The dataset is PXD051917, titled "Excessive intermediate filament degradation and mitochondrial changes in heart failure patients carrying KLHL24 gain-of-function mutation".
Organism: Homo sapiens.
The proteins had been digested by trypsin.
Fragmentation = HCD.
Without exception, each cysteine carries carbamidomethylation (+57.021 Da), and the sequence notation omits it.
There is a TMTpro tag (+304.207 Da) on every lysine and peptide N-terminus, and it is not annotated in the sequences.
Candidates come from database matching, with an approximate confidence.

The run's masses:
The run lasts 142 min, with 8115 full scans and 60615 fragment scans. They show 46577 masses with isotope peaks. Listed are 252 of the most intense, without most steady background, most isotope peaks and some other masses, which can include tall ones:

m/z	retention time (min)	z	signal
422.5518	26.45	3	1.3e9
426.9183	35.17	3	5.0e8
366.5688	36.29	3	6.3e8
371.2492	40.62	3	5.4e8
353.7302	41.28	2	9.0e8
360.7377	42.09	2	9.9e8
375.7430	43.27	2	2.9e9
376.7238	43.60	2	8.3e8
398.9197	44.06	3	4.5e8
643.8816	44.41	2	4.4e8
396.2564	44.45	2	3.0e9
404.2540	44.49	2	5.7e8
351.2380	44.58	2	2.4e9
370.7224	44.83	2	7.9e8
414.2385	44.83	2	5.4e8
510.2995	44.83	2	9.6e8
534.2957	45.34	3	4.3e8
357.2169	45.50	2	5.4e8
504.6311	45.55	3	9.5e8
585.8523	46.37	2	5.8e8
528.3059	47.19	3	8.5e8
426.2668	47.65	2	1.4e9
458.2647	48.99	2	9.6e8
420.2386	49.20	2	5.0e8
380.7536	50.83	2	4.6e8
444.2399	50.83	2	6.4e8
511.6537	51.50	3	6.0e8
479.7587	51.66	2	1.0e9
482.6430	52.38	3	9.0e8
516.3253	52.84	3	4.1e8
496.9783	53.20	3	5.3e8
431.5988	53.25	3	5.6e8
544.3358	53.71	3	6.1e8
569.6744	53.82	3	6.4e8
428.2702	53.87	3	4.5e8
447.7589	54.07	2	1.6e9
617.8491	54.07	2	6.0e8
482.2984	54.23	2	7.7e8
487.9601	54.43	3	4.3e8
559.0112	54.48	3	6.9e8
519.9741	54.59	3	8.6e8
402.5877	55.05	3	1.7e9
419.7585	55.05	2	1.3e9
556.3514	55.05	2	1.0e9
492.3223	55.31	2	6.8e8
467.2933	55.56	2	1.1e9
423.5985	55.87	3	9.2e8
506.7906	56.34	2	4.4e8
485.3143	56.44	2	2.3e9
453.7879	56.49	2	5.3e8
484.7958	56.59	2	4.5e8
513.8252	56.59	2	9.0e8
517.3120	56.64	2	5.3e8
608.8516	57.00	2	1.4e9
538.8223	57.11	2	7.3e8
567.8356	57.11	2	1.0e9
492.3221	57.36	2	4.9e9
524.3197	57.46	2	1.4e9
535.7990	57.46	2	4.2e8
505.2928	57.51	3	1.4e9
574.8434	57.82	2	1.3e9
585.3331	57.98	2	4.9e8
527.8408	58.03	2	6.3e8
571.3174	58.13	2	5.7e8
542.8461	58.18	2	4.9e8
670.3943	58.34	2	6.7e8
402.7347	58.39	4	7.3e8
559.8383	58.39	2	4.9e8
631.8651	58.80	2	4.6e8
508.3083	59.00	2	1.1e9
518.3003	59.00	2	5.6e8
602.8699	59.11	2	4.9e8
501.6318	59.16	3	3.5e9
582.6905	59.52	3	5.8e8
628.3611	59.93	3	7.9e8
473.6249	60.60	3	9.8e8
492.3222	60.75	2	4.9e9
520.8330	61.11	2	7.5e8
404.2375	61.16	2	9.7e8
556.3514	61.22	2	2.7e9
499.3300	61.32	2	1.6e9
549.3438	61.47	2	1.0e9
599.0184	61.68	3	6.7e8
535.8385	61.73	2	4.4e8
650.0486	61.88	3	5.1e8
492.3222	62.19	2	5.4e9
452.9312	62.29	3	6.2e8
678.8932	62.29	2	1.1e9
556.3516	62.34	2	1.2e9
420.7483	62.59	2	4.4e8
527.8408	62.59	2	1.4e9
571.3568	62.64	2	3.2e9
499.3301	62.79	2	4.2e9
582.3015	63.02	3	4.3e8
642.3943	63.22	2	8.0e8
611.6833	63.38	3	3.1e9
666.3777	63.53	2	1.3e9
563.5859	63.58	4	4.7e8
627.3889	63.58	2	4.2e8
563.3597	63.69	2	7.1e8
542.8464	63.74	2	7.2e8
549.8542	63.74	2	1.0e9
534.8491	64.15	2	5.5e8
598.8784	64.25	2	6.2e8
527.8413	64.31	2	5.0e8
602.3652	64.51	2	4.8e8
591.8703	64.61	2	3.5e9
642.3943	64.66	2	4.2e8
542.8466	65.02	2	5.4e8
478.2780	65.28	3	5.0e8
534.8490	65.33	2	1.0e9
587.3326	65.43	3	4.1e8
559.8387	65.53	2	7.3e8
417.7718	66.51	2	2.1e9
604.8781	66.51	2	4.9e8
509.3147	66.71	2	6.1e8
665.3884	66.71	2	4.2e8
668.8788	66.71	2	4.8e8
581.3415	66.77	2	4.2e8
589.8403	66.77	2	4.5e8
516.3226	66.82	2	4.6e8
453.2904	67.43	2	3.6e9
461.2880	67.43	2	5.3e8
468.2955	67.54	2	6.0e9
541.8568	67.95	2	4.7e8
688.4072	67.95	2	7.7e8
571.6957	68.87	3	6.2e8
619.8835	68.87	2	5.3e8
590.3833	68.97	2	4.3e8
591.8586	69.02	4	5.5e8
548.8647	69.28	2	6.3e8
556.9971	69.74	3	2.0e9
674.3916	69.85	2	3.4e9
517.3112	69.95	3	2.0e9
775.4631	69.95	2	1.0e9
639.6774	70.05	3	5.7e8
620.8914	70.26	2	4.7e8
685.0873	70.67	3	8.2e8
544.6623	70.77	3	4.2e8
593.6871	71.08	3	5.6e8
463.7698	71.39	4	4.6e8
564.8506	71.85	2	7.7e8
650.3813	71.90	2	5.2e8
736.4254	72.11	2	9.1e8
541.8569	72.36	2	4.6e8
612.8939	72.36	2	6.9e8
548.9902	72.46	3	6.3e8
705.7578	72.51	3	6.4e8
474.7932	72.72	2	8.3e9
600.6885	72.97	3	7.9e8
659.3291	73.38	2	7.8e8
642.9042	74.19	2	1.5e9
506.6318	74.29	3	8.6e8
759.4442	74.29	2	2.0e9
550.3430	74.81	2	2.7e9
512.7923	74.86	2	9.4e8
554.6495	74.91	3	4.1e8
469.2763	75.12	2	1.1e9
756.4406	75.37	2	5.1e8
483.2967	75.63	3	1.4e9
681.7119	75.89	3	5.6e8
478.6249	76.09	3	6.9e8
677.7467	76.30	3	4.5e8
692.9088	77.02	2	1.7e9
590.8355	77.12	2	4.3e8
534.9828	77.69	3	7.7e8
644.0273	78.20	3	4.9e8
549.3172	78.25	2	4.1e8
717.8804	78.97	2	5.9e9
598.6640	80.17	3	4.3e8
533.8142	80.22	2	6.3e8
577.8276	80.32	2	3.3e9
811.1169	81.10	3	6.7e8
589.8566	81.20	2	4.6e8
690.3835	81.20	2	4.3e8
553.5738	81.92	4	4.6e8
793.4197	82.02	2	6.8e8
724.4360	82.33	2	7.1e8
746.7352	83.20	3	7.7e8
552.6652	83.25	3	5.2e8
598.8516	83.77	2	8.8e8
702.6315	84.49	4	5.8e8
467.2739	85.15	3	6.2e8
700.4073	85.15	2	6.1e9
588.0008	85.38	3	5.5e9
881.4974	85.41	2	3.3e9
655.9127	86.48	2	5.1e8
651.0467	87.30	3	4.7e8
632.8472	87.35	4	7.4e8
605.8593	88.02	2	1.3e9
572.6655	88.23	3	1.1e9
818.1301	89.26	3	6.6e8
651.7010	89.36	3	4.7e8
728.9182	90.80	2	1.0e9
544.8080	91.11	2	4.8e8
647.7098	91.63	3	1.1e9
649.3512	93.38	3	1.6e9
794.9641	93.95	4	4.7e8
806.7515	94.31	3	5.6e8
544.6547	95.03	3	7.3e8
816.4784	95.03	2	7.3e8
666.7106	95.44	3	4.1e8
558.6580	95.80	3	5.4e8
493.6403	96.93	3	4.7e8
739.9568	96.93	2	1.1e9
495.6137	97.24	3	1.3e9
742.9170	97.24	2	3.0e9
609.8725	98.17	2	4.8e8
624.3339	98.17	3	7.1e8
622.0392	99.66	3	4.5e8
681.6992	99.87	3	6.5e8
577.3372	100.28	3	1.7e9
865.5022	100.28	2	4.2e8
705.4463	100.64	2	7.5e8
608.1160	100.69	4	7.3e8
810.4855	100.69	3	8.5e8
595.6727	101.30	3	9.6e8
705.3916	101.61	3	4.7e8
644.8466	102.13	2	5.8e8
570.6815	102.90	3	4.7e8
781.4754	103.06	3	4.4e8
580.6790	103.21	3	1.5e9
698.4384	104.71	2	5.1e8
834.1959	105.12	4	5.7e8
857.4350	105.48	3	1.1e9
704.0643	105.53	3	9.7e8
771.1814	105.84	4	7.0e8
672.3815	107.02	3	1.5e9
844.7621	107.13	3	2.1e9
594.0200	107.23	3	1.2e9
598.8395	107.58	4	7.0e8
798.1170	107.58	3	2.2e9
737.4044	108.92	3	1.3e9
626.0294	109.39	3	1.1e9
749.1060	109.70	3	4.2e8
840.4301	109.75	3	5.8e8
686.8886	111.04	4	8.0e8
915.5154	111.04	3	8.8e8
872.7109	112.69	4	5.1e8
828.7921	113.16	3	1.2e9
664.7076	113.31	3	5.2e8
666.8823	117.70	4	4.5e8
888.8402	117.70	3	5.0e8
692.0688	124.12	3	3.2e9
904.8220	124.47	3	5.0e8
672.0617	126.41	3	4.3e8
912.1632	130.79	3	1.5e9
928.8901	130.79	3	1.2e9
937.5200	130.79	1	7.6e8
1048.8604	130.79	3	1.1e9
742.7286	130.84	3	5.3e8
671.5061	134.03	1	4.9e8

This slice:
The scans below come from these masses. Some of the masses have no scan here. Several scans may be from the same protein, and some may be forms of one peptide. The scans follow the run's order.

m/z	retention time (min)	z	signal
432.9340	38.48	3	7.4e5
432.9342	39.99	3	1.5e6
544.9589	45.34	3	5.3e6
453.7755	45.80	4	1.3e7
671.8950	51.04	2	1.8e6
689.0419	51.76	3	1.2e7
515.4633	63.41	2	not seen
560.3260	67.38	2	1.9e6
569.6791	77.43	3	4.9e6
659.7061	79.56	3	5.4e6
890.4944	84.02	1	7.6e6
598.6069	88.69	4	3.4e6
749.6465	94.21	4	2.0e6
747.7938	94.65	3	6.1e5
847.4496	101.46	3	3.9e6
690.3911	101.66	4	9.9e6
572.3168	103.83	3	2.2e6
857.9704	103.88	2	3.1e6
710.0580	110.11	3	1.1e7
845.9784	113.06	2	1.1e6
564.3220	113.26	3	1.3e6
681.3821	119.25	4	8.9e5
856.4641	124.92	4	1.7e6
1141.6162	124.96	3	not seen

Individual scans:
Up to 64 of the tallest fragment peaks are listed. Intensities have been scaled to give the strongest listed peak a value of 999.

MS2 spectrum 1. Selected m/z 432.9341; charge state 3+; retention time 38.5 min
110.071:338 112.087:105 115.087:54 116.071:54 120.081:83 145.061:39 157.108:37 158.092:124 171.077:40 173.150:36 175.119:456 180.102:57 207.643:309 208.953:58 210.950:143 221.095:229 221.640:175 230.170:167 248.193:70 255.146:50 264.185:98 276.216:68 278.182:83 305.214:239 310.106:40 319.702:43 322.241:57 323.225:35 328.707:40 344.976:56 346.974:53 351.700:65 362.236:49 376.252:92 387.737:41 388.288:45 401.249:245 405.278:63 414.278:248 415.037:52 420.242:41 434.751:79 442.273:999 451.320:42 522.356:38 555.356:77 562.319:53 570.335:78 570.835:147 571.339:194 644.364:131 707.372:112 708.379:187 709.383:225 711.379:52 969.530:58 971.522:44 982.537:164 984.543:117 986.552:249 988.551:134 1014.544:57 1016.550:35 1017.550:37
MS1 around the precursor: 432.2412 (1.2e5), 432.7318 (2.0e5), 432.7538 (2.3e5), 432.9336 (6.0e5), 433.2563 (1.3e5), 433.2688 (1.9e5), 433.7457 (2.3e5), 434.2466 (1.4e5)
ID: HLVAHLFR (65%) / something else (35%)
From: GEM-interacting protein (GMIP, Q9P107), if the peptide is right
Explained peaks: 110.07 = immonium H, 112.09 = immonium R-17, 120.08 = immonium F, 157.11 = y1-18, 158.09 = y1-17, 175.12 = y1, 221.64 = b1^2, 278.18 = b2^2, 305.21 = cleaved tag, 414.28 = a1, 442.27 = b1, 555.36 = b2

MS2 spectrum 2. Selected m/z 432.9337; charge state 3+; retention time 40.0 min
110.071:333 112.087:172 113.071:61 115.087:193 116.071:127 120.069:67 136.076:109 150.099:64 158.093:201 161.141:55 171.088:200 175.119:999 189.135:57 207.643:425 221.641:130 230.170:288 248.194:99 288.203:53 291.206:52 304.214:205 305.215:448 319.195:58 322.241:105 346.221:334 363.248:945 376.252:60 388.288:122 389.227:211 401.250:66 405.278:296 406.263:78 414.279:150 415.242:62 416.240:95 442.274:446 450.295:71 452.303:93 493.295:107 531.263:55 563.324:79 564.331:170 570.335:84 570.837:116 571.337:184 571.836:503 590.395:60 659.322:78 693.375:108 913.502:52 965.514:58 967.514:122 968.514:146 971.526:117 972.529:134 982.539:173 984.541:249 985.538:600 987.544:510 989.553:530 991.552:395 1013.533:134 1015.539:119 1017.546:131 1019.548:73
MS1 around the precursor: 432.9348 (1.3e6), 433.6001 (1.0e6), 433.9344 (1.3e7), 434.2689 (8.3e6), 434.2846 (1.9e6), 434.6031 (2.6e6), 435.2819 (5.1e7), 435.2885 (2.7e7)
ID: HLVAHLFR (30%) / something else (70%)
From: GEM-interacting protein (GMIP, Q9P107), if the peptide is right
Explained peaks: 110.07 = immonium H, 112.09 = immonium R-17, 158.09 = y1-17, 175.12 = y1, 221.64 = b1^2, 305.22 = cleaved tag, 414.28 = a1, 442.27 = b1

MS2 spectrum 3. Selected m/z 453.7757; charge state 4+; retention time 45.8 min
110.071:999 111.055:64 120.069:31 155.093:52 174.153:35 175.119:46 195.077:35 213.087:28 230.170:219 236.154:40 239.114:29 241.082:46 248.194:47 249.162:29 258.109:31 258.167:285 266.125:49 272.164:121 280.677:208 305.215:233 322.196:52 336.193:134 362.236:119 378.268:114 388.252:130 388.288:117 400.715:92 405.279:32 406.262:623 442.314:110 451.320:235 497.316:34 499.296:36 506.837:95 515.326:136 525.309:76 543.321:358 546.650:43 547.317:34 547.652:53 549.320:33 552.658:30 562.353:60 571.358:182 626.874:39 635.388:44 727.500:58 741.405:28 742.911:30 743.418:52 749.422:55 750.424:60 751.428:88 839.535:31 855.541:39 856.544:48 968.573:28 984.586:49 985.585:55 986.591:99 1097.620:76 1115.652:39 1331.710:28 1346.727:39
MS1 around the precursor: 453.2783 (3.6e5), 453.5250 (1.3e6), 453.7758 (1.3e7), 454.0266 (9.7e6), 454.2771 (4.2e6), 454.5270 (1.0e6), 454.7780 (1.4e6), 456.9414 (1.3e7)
ID: THQEEKK (99%)
From: Septin-11 (SEPTIN11, Q9NVA2)
Explained peaks: 110.07 = immonium H, 258.11 = internal-QE, 266.13 = internal-HQ, 272.16 = b2^2, 305.22 = cleaved tag, 336.19 = b3^2, 378.27 = a1, 400.72 = b4^2, 406.26 = b1, 442.31 = y2^2, 451.32 = y1, 506.84 = y3^2, 515.33 = a2, 525.31 = b2-18, 543.32 = b2, 562.35 = y4-18^2, 571.36 = y4^2, 626.87 = y5-17^2, 635.39 = y5^2

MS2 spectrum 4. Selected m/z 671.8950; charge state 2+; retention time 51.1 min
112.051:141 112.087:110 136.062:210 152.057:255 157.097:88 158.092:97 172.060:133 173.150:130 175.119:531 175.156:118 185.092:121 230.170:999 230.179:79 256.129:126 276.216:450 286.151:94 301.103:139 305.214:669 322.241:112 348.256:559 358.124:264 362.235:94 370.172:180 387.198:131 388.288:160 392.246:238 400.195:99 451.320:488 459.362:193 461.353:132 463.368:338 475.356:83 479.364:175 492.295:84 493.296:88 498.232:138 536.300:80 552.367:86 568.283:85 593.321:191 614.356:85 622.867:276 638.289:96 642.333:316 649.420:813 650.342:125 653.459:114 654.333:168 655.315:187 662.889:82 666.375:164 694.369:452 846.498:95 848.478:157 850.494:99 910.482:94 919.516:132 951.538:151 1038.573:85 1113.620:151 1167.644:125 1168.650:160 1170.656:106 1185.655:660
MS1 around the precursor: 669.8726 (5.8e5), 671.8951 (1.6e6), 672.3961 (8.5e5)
ID: SGSGTPTK (99%)
From: Fibroblast growth factor 13 (FGF13, Q92913)
Explained peaks: 305.21 = cleaved tag, 392.25 = b1, 451.32 = y1, 536.30 = b3, 552.37 = y2, 593.32 = b4, 649.42 = y3, 662.89 = parent-18^2, 666.38 = a5, 694.37 = b5, 951.54 = y7

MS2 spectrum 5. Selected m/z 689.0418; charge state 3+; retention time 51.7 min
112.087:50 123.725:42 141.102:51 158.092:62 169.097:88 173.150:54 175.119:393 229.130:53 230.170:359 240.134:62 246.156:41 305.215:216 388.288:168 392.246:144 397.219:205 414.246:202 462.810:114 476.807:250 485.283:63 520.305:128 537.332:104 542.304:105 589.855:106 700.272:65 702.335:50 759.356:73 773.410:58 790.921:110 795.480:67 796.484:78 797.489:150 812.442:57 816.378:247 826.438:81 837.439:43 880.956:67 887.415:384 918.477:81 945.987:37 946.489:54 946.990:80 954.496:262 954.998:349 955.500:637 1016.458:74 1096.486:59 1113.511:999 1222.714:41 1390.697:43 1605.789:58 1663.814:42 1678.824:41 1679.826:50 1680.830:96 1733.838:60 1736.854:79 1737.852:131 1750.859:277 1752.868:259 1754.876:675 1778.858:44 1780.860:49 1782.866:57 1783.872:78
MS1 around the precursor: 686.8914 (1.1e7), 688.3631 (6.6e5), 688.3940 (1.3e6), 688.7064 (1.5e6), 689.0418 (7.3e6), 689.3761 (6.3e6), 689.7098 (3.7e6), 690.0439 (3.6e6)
ID: SQKPEAGGCGAPAAR (99%)
From: TBC1 domain family member 4 (TBC1D4, O60343)
Explained peaks: 112.09 = immonium R-17, 141.10 = internal-AP-28, 158.09 = y1-17, 169.10 = internal-AP, 175.12 = y1, 229.13 = y2-17, 240.13 = internal-APA, 246.16 = y2, 305.22 = cleaved tag, 392.25 = b1, 397.22 = y4-17, 414.25 = y4, 476.81 = b3^2, 485.28 = y5, 520.31 = b2, 542.30 = y6, 589.86 = b5^2, 702.34 = y7, 759.36 = y8, 773.41 = y13^2, 790.92 = b10^2, 816.38 = y9, 826.44 = b11^2, 837.44 = y14^2, 887.42 = y10, 1016.46 = y11, 1096.49 = y12-17, 1113.51 = y12

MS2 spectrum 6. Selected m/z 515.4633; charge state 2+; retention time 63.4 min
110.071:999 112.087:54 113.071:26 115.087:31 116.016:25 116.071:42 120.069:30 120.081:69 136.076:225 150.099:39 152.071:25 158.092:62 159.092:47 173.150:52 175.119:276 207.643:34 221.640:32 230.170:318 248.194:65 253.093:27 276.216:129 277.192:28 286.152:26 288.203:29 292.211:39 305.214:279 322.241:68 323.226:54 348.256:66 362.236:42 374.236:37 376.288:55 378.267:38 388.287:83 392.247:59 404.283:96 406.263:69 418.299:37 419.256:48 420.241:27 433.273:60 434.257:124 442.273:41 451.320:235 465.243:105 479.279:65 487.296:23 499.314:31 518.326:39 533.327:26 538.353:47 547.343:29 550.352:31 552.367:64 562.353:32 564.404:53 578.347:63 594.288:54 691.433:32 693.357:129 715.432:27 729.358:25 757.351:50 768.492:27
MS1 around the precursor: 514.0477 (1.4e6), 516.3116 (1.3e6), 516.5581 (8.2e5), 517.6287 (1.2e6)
ID: unidentified

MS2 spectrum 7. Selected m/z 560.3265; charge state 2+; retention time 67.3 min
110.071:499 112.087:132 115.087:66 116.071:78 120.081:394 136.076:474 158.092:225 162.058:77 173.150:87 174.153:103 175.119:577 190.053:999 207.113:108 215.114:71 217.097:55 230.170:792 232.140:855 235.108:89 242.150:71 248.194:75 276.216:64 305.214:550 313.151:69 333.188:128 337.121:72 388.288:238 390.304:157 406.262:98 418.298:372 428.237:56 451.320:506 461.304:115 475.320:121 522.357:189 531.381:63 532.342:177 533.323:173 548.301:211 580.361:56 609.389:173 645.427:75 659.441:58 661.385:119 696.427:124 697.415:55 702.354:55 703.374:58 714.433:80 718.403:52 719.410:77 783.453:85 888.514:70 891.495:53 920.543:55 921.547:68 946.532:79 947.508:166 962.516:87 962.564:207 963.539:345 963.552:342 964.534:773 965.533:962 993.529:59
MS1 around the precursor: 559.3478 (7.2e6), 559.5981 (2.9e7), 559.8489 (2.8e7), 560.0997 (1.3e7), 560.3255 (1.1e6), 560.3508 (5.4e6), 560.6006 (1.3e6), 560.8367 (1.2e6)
ID: LNLQDGR (95%)
From: TBC1 domain family member 4 (TBC1D4, O60343)
Explained peaks: 112.09 = immonium R-17, 158.09 = y1-17, 175.12 = y1, 215.11 = y2-17, 232.14 = y2, 305.21 = cleaved tag, 390.30 = a1, 418.30 = b1, 532.34 = b2, 645.43 = b3, 702.35 = y6, 888.51 = b5

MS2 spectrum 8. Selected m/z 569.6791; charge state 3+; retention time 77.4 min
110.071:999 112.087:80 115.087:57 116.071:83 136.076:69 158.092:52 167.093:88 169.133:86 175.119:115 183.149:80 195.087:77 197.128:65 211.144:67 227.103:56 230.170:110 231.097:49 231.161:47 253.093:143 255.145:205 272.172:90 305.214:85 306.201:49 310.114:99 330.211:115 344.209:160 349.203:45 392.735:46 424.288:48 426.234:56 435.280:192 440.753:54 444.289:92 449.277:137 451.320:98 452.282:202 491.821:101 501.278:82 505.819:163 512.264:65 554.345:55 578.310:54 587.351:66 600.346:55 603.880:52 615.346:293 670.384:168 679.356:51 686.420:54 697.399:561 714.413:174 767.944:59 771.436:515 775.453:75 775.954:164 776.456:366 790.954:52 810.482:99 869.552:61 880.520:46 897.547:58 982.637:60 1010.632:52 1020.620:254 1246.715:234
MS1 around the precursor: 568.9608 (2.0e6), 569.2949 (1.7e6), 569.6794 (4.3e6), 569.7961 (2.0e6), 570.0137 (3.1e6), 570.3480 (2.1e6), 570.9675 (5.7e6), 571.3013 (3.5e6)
ID: RPEPIIPVTQPR (99%)
From: Symplekin (SYMPK, Q92797)
Explained peaks: 112.09 = immonium R-17, 158.09 = y1-17, 175.12 = y1, 231.16 = b1^2, 255.15 = y2-17, 272.17 = y2, 305.21 = cleaved tag, 344.21 = b3^2, 349.20 = y6^2, 392.74 = b4^2, 426.23 = internal-PVTQ, 449.28 = b5^2, 501.28 = y4, 505.82 = b6^2, 554.35 = b7^2, 600.35 = y5, 603.88 = b8^2, 615.35 = y11-17^2, 670.38 = b3-17, 697.40 = y6, 810.48 = y7, 869.55 = a5, 880.52 = b5-17, 897.55 = b5, 982.64 = a6, 1010.63 = b6, 1020.62 = y9, 1246.72 = y11

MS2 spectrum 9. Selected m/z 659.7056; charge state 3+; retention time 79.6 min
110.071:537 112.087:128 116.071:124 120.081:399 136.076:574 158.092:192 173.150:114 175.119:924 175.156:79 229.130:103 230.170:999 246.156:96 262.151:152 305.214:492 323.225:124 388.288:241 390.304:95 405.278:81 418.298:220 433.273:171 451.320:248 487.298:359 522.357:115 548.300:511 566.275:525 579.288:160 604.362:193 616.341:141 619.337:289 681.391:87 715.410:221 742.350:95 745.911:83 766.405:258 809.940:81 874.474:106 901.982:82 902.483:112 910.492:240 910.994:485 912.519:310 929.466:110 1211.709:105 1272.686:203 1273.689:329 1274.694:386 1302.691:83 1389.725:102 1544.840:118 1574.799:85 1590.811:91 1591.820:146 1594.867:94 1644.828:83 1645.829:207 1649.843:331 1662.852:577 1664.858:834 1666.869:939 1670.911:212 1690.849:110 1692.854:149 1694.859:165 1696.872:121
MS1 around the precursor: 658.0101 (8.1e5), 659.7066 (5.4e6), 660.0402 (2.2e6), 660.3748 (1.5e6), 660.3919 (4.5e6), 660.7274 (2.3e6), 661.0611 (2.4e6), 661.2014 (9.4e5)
ID: QDAFYKEQLAR (99%)
From: MICOS complex subunit MIC19 (CHCHD3, Q9NX63)
Explained peaks: 112.09 = immonium R-17, 120.08 = immonium F, 136.08 = immonium Y, 158.09 = y1-17, 175.12 = y1, 229.13 = y2-17, 246.16 = y2, 305.21 = cleaved tag, 405.28 = a1, 433.27 = b1, 487.30 = y4, 548.30 = b2, 616.34 = y5, 619.34 = b3, 681.39 = b6^2, 715.41 = y9^2, 745.91 = b7^2, 766.41 = b4, 809.94 = b8^2, 929.47 = b5, 1211.71 = y7, 1544.84 = y10

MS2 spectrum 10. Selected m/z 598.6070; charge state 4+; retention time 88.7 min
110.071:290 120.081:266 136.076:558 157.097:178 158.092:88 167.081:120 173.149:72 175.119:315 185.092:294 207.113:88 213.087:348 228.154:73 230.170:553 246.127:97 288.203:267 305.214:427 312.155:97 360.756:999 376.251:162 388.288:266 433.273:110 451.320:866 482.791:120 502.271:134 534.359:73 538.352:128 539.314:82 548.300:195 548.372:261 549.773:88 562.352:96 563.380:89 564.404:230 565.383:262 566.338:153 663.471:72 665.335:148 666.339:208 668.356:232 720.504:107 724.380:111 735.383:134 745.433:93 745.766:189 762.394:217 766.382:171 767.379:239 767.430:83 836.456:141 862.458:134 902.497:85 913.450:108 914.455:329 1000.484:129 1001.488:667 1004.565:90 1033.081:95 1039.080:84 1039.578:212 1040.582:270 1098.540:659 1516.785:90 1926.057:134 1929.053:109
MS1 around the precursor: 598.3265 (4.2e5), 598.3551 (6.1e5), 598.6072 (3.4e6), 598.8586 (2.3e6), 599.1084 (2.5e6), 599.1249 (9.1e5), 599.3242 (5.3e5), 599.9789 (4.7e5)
ID: AYEVLKDEDLRK (99%)
From: DnaJ homolog subfamily C member 10 (DNAJC10, Q8IXB1)
Explained peaks: 136.08 = immonium Y, 305.21 = cleaved tag, 360.76 = y3^2, 376.25 = b1, 451.32 = y1, 482.79 = y5^2, 539.31 = b2, 668.36 = b3, 720.50 = y3, 767.43 = b4, 836.46 = b9^2

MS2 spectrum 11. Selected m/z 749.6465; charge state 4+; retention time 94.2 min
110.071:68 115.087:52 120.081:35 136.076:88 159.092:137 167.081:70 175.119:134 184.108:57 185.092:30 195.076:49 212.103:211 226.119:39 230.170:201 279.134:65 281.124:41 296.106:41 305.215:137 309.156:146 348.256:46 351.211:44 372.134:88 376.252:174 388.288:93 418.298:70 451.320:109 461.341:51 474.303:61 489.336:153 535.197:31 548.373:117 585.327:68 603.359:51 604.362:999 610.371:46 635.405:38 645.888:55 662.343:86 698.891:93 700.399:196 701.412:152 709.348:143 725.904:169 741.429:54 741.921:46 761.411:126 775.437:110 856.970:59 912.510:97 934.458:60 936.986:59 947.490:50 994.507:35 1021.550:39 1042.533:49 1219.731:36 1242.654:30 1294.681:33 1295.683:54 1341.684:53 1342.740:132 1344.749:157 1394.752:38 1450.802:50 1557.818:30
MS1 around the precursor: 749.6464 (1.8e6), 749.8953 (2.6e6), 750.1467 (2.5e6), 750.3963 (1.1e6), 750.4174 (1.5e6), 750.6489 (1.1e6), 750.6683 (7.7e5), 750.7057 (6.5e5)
ID: ALDPPNPNCYVCASKPEVTVR (99%)
From: SUMO-activating enzyme subunit 2 (UBA2, Q9UBT2)
Explained peaks: 136.08 = immonium Y, 175.12 = y1, 184.11 = internal-PN-28, 212.10 = internal-PN, 305.22 = cleaved tag, 309.16 = internal-PPN, 348.26 = a1, 372.13 = internal-PNC, 376.25 = b1, 461.34 = a2, 474.30 = y4, 489.34 = b2, 535.20 = internal-PNCY, 604.36 = b3, 610.37 = y8^2, 645.89 = y9^2, 700.40 = y6, 701.41 = b4, 725.90 = y10^2, 775.44 = y11^2, 856.97 = y12^2, 912.51 = b6, 936.99 = y13^2, 1042.53 = y15^2, 1219.73 = y8, 1450.80 = y10

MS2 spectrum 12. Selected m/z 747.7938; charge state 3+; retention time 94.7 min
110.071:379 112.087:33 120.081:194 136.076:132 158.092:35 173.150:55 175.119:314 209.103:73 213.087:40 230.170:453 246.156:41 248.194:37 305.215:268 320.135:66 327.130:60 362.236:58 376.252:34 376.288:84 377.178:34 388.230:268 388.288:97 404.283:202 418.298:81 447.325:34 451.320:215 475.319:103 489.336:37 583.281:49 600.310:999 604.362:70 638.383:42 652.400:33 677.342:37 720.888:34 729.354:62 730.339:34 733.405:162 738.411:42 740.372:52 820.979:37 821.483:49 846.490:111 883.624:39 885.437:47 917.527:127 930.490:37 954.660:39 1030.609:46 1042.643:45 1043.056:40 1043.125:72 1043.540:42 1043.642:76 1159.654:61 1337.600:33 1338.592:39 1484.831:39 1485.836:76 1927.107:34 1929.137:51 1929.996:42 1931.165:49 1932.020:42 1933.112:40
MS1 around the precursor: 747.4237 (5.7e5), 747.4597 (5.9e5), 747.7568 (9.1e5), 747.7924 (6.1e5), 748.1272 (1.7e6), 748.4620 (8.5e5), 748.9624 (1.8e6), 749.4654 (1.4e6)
ID: VAEELALEQAKK (99%)
From: MICOS complex subunit MIC19 (CHCHD3, Q9NX63)
Explained peaks: 305.22 = cleaved tag, 376.29 = a1, 404.28 = b1, 447.33 = a2, 451.32 = y1, 475.32 = b2, 604.36 = b3, 733.41 = b4, 846.49 = b5, 883.62 = y2, 917.53 = b6, 954.66 = y3, 1030.61 = b7, 1159.65 = b8

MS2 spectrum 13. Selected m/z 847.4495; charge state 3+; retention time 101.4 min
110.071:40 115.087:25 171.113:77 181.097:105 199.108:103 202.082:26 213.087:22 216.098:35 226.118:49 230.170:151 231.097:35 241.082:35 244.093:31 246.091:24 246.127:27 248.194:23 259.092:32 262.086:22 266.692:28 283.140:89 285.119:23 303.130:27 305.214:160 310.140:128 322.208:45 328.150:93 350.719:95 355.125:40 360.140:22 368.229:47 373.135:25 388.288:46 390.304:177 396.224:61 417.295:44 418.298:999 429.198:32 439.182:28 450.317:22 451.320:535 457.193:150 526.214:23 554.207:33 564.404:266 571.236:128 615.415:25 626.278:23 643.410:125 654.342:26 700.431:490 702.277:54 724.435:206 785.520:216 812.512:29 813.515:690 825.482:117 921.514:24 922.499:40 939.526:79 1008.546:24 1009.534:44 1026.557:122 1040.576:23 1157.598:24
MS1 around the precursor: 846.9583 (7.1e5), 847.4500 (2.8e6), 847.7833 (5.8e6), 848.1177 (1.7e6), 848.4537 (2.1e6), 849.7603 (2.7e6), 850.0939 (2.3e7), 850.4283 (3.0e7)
ID: no confident match

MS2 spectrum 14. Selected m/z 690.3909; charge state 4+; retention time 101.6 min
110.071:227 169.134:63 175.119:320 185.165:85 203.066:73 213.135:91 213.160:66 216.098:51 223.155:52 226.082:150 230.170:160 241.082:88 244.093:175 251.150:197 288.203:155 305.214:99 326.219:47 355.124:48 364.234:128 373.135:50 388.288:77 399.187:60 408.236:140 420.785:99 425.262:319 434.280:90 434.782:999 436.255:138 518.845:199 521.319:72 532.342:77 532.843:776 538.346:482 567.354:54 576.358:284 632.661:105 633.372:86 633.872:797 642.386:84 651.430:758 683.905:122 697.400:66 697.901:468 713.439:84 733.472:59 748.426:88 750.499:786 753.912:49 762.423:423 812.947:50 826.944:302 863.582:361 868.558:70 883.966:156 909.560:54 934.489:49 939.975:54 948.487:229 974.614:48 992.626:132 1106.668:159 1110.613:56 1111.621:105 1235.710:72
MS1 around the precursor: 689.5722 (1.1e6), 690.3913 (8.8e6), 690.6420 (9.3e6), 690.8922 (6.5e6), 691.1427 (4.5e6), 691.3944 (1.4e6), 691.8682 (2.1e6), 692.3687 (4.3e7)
ID: MKPVSDQEENELVILHLR (99%)
From: TBC1 domain family member 4 (TBC1D4, O60343)
Explained peaks: 110.07 = immonium H, 175.12 = y1, 185.17 = internal-LV-28, 203.07 = internal-SD, 213.14 = y3^2, 213.16 = internal-LV, 216.10 = internal-DQ-28, 223.16 = internal-LH-28, 244.09 = internal-DQ, 251.15 = internal-LH, 288.20 = y2, 305.21 = cleaved tag, 326.22 = y5^2, 355.12 = internal-DQE-18, 364.23 = internal-ILH, 373.14 = internal-DQE, 399.19 = internal-PVSD, 408.24 = y3-17, 425.26 = y3, 434.78 = b2^2, 436.26 = b1, 521.32 = y4-17, 532.84 = b4^2, 538.35 = y4, 567.35 = b5-18^2, 576.36 = b5^2, 633.87 = b6^2, 651.43 = y5, 697.90 = b7^2, 733.47 = y6-17, 750.50 = y6, 753.91 = b8-17^2, 762.42 = b8^2, 826.94 = b9^2, 863.58 = y7, 868.56 = b2, 883.97 = b10^2, 939.98 = b11-17^2, 948.49 = b11^2, 974.61 = y8-18, 992.63 = y8, 1106.67 = y9, 1235.71 = y10

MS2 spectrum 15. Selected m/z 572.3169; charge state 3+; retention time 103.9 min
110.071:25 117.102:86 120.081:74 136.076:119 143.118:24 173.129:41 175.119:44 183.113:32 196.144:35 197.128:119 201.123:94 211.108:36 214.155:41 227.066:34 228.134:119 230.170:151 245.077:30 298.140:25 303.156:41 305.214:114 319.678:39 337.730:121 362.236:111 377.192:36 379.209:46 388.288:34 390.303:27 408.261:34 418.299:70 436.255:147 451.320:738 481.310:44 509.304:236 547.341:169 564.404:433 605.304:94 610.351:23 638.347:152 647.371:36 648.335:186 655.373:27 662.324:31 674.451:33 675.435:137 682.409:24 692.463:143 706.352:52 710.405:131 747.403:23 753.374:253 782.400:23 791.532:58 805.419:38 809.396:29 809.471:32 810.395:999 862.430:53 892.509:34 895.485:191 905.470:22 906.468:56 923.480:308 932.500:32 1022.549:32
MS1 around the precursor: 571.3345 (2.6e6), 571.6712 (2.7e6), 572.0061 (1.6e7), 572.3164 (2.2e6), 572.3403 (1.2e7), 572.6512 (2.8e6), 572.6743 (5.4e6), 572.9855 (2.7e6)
ID: IEYVTVTPEGFR (99%)
From: Transcription elongation factor SPT6 (SUPT6H, Q7KZ85)
Explained peaks: 120.08 = immonium F, 136.08 = immonium Y, 175.12 = y1, 303.16 = y5^2, 305.21 = cleaved tag, 379.21 = y3, 390.30 = a1, 418.30 = b1, 547.34 = b2, 605.30 = y5, 682.41 = a3, 706.35 = y6, 710.41 = b3, 805.42 = y7, 809.47 = b4, 892.51 = b5-18, 906.47 = y8

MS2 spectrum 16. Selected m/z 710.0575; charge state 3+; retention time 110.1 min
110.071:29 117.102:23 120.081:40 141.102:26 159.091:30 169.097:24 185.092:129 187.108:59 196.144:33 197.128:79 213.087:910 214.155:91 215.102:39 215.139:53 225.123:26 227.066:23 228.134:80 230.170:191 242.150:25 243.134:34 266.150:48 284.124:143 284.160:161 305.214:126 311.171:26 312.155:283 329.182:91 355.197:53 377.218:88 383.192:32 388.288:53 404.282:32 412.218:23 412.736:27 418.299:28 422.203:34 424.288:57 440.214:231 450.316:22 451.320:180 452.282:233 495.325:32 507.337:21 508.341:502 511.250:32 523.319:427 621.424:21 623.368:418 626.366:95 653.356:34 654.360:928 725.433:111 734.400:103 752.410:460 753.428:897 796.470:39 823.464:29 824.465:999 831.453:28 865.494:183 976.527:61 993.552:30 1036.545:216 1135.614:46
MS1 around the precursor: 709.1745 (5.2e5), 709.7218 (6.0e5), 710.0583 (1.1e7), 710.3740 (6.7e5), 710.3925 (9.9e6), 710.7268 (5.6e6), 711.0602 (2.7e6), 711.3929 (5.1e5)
ID: FAMVAPDVQIEDGK (99%)
From: SUMO-activating enzyme subunit 2 (UBA2, Q9UBT2)
Explained peaks: 120.08 = immonium F, 141.10 = internal-AP-28, 169.10 = internal-AP, 185.09 = internal-PD-28, 187.11 = internal-DV-28, 213.09 = internal-PD, 214.16 = internal-QI-28, 215.10 = internal-DV, 215.14 = internal-IE-28, 225.12 = internal-IE-18, 228.13 = internal-VQ, 242.15 = internal-QI, 243.13 = internal-IE, 284.12 = internal-APD, 305.21 = cleaved tag, 312.16 = internal-PDV, 383.19 = internal-VAPD, 424.29 = a1, 440.21 = internal-PDVQ, 451.32 = y1, 452.28 = b1, 495.33 = a2, 508.34 = y2, 523.32 = b2, 623.37 = y3, 626.37 = a3, 654.36 = b3, 725.43 = a4, 734.40 = y4-18, 752.41 = y4, 753.43 = b4, 796.47 = a5, 824.47 = b5, 865.49 = y5, 976.53 = y6-17, 993.55 = y6, 1036.55 = b7, 1135.61 = b8

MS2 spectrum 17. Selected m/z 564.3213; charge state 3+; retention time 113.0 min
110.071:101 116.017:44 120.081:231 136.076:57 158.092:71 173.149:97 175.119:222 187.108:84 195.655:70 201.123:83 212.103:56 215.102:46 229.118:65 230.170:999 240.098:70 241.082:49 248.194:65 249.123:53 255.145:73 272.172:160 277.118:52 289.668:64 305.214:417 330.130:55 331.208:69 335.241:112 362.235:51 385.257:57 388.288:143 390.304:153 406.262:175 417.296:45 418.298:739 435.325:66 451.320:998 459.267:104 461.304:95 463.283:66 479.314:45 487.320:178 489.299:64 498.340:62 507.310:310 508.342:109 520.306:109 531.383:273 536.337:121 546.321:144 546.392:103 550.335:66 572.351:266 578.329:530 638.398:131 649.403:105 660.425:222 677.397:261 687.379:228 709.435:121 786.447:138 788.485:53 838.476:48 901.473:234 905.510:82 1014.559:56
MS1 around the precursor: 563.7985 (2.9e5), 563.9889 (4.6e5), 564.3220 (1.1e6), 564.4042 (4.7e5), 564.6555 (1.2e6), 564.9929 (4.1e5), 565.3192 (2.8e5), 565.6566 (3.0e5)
ID: ICVLDVDLQGVR (99%)
From: Guanylate kinase (GUK1, Q16774)
Explained peaks: 158.09 = y1-17, 175.12 = y1, 305.21 = cleaved tag, 330.13 = internal-DVD, 331.21 = y3, 390.30 = a1, 418.30 = b1, 459.27 = y4, 550.34 = a2, 572.35 = y5, 578.33 = b2, 649.40 = a3, 677.40 = b3, 687.38 = y6, 786.45 = y7, 901.47 = y8, 905.51 = b5, 1014.56 = y9

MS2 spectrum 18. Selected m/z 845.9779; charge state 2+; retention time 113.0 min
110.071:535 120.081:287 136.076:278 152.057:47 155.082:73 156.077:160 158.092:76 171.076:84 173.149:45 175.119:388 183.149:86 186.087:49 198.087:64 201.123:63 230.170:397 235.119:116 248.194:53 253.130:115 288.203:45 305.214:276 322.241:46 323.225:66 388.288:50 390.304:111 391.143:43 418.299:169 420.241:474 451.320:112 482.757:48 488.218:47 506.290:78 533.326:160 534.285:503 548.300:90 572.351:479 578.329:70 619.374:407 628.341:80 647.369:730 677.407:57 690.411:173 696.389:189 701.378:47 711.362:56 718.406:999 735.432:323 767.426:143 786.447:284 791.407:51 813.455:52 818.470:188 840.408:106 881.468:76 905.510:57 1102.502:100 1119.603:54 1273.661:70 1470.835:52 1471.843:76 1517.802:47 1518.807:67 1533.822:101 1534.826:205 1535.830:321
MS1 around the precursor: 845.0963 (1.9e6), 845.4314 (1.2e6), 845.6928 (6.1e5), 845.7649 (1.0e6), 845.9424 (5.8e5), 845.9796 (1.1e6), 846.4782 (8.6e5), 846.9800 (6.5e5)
Same neutral mass as scan 17, in a different charge state and at about the same time. The peaks in common include scan 17's b1, b2, b5, y1, y5 and y7.
ID: ICVLDVDLQGVR (99%)
From: Guanylate kinase (GUK1, Q16774)
Explained peaks: 158.09 = y1-17, 175.12 = y1, 305.21 = cleaved tag, 390.30 = a1, 418.30 = b1, 572.35 = y5, 578.33 = b2, 786.45 = y7, 905.51 = b5, 1119.60 = b7, 1273.66 = y11
Probable second peptide in the scan: DLYANNVLSGGTTMYPGIADR, 3+, precursor 844.76. Ions: 533.33 = b2, 628.34 = y6, 696.39 = b3, 767.43 = b4, 791.41 = y7, 881.47 = b5

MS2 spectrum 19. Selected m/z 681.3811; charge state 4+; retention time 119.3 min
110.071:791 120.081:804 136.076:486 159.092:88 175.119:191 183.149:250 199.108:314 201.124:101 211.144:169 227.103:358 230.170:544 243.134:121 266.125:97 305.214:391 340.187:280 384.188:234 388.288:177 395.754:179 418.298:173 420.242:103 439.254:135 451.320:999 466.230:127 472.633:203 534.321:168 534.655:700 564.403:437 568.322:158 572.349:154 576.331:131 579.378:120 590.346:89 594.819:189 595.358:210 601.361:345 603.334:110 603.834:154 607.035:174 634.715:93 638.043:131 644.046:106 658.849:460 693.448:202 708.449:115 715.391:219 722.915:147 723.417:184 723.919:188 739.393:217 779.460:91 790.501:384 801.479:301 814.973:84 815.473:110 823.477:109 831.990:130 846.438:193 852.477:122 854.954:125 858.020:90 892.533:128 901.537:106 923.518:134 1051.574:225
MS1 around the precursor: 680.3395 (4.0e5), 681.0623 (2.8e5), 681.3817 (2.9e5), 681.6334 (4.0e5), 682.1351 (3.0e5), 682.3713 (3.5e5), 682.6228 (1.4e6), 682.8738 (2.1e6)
ID: DVGYLAQHQLFDQIPELK (99%)
From: Bifunctional peptidase and arginyl-hydroxylase JMJD5 (KDM8, Q8N371)
Explained peaks: 110.07 = immonium H, 120.08 = immonium F, 136.08 = immonium Y, 183.15 = internal-IP-28, 199.11 = internal-PE-28, 211.14 = internal-IP, 227.10 = internal-PE, 243.13 = internal-EL, 266.13 = internal-QH, 305.21 = cleaved tag, 340.19 = internal-IPE, 395.75 = y4^2, 420.24 = b1, 451.32 = y1, 564.40 = y2, 576.33 = b3, 594.82 = b8^2, 658.85 = b9^2, 693.45 = y3, 715.39 = b10^2, 739.39 = b4, 790.50 = y4, 846.44 = b12^2, 852.48 = b5, 923.52 = b6, 1051.57 = b7

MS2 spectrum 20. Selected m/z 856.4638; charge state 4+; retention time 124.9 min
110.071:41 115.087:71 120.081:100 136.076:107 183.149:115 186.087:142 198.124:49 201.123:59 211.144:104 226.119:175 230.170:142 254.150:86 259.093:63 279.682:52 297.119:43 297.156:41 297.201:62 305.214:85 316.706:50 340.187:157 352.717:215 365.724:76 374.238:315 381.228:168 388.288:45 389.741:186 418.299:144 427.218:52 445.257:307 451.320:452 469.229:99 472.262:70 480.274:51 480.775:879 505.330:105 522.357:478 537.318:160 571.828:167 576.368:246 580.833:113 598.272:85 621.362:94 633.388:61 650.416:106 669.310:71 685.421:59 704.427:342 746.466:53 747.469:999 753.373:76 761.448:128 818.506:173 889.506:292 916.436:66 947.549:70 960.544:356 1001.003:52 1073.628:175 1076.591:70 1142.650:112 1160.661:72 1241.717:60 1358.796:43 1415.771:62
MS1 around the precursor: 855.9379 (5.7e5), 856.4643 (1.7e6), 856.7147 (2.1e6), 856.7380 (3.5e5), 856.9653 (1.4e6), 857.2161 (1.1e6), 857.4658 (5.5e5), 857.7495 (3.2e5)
ID: LSAQGQAISVVGSLSSMSPLEEEAPQAK (99%)
From: Symplekin (SYMPK, Q92797)
Explained peaks: 183.15 = internal-PL-28, 186.09 = internal-QG, 198.12 = internal-PQ-28, 201.12 = internal-IS, 211.14 = internal-PL, 226.12 = internal-PQ, 259.09 = internal-EE, 297.16 = internal-APQ, 305.21 = cleaved tag, 340.19 = internal-PLE, 365.72 = y4-17^2, 374.24 = y4^2, 418.30 = b1, 427.22 = internal-SPLE, 451.32 = y1, 469.23 = internal-PLEE, 505.33 = b2, 522.36 = y2, 576.37 = b3, 598.27 = internal-PLEEE, 633.39 = y3-17, 650.42 = y3, 669.31 = internal-PLEEEA, 704.43 = b4, 747.47 = y4, 761.45 = b5, 818.51 = y5, 889.51 = b6, 947.55 = y6, 960.54 = b7, 1073.63 = b8, 1076.59 = y7, 1142.65 = b9-18, 1160.66 = b9, 1241.72 = b10-18, 1358.80 = b11, 1415.77 = y10

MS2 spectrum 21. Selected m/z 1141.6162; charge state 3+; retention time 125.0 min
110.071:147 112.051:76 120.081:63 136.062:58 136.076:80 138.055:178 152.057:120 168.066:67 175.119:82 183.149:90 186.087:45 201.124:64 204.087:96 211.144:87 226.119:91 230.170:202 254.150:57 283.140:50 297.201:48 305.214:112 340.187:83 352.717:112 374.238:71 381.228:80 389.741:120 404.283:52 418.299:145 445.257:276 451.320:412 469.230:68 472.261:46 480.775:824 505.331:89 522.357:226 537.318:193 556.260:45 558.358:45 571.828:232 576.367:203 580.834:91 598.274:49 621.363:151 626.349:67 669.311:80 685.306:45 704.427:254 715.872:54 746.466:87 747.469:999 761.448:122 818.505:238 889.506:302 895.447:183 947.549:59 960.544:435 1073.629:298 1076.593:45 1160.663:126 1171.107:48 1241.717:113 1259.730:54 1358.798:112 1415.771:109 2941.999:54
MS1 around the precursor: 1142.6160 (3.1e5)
Same neutral mass as scan 20, at another charge and at about the same time. The peaks in common include that scan's y1, y2, y4, y4^2, y5, y6, y7 and y10.
ID: LSAQGQAISVVGSLSSMSPLEEEAPQAK (99%)
From: Symplekin (SYMPK, Q92797)
Explained peaks: 183.15 = internal-PL-28, 186.09 = internal-QG, 201.12 = internal-IS, 211.14 = internal-PL, 226.12 = internal-PQ, 305.21 = cleaved tag, 340.19 = internal-PLE, 374.24 = y4^2, 418.30 = b1, 451.32 = y1, 469.23 = internal-PLEE, 505.33 = b2, 522.36 = y2, 558.36 = b3-18, 576.37 = b3, 598.27 = internal-PLEEE, 669.31 = internal-PLEEEA, 704.43 = b4, 747.47 = y4, 761.45 = b5, 818.51 = y5, 889.51 = b6, 895.45 = y14-18^2, 947.55 = y6, 960.54 = b7, 1073.63 = b8, 1076.59 = y7, 1160.66 = b9, 1241.72 = b10-18, 1259.73 = b10, 1358.80 = b11, 1415.77 = y10

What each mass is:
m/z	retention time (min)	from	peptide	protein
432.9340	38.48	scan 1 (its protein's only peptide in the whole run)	HLVAHLFR (uncertain)	GMIP, if the peptide is right (rests on one peptide)
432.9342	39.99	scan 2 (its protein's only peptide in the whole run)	HLVAHLFR (only a guess)	GMIP, if the peptide is right (rests on one peptide)
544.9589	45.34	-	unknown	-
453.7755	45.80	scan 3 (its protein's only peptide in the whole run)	THQEEKK	SEPTIN11 (rests on one peptide)
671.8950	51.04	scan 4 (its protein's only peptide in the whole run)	SGSGTPTK	FGF13 (rests on one peptide)
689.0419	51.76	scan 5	SQKPEAGGCGAPAAR	TBC1D4
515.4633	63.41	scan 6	unknown	-
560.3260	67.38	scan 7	LNLQDGR	TBC1D4
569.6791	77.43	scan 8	RPEPIIPVTQPR	SYMPK
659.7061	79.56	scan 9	QDAFYKEQLAR	CHCHD3
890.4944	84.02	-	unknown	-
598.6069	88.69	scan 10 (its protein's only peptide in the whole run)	AYEVLKDEDLRK	DNAJC10 (rests on one peptide)
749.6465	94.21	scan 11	ALDPPNPNCYVCASKPEVTVR	UBA2
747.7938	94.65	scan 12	VAEELALEQAKK	CHCHD3
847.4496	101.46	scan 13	unknown	-
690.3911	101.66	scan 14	MKPVSDQEENELVILHLR	TBC1D4
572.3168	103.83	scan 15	IEYVTVTPEGFR	SUPT6H
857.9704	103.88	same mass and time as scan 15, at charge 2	IEYVTVTPEGFR	SUPT6H
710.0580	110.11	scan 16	FAMVAPDVQIEDGK	UBA2
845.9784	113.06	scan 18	ICVLDVDLQGVR	GUK1
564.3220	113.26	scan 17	ICVLDVDLQGVR	GUK1
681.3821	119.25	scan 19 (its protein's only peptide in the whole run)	DVGYLAQHQLFDQIPELK	KDM8 (rests on one peptide)
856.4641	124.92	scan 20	LSAQGQAISVVGSLSSMSPLEEEAPQAK	SYMPK
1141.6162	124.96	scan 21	LSAQGQAISVVGSLSSMSPLEEEAPQAK	SYMPK

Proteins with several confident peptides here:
- Scans 5, 7 and 14: 3 peptides of TBC1 domain family member 4 (TBC1D4, O60343). These scans cover residues 66-80, 502-519 and 654-660 of its 1298 residues.
- Scans 8, 20 and 21: 2 peptides of Symplekin (SYMPK, Q92797). These scans cover residues 493-520 and 522-533 of its 1274 residues.
- Scans 9 and 12: 2 peptides of MICOS complex subunit MIC19 (CHCHD3, Q9NX63). These scans cover residues 66-77 and 137-147 of its 227 residues.
- Scans 11 and 16: 2 peptides of SUMO-activating enzyme subunit 2 (UBA2, Q9UBT2). These scans cover residues 433-453 and 473-486 of its 640 residues.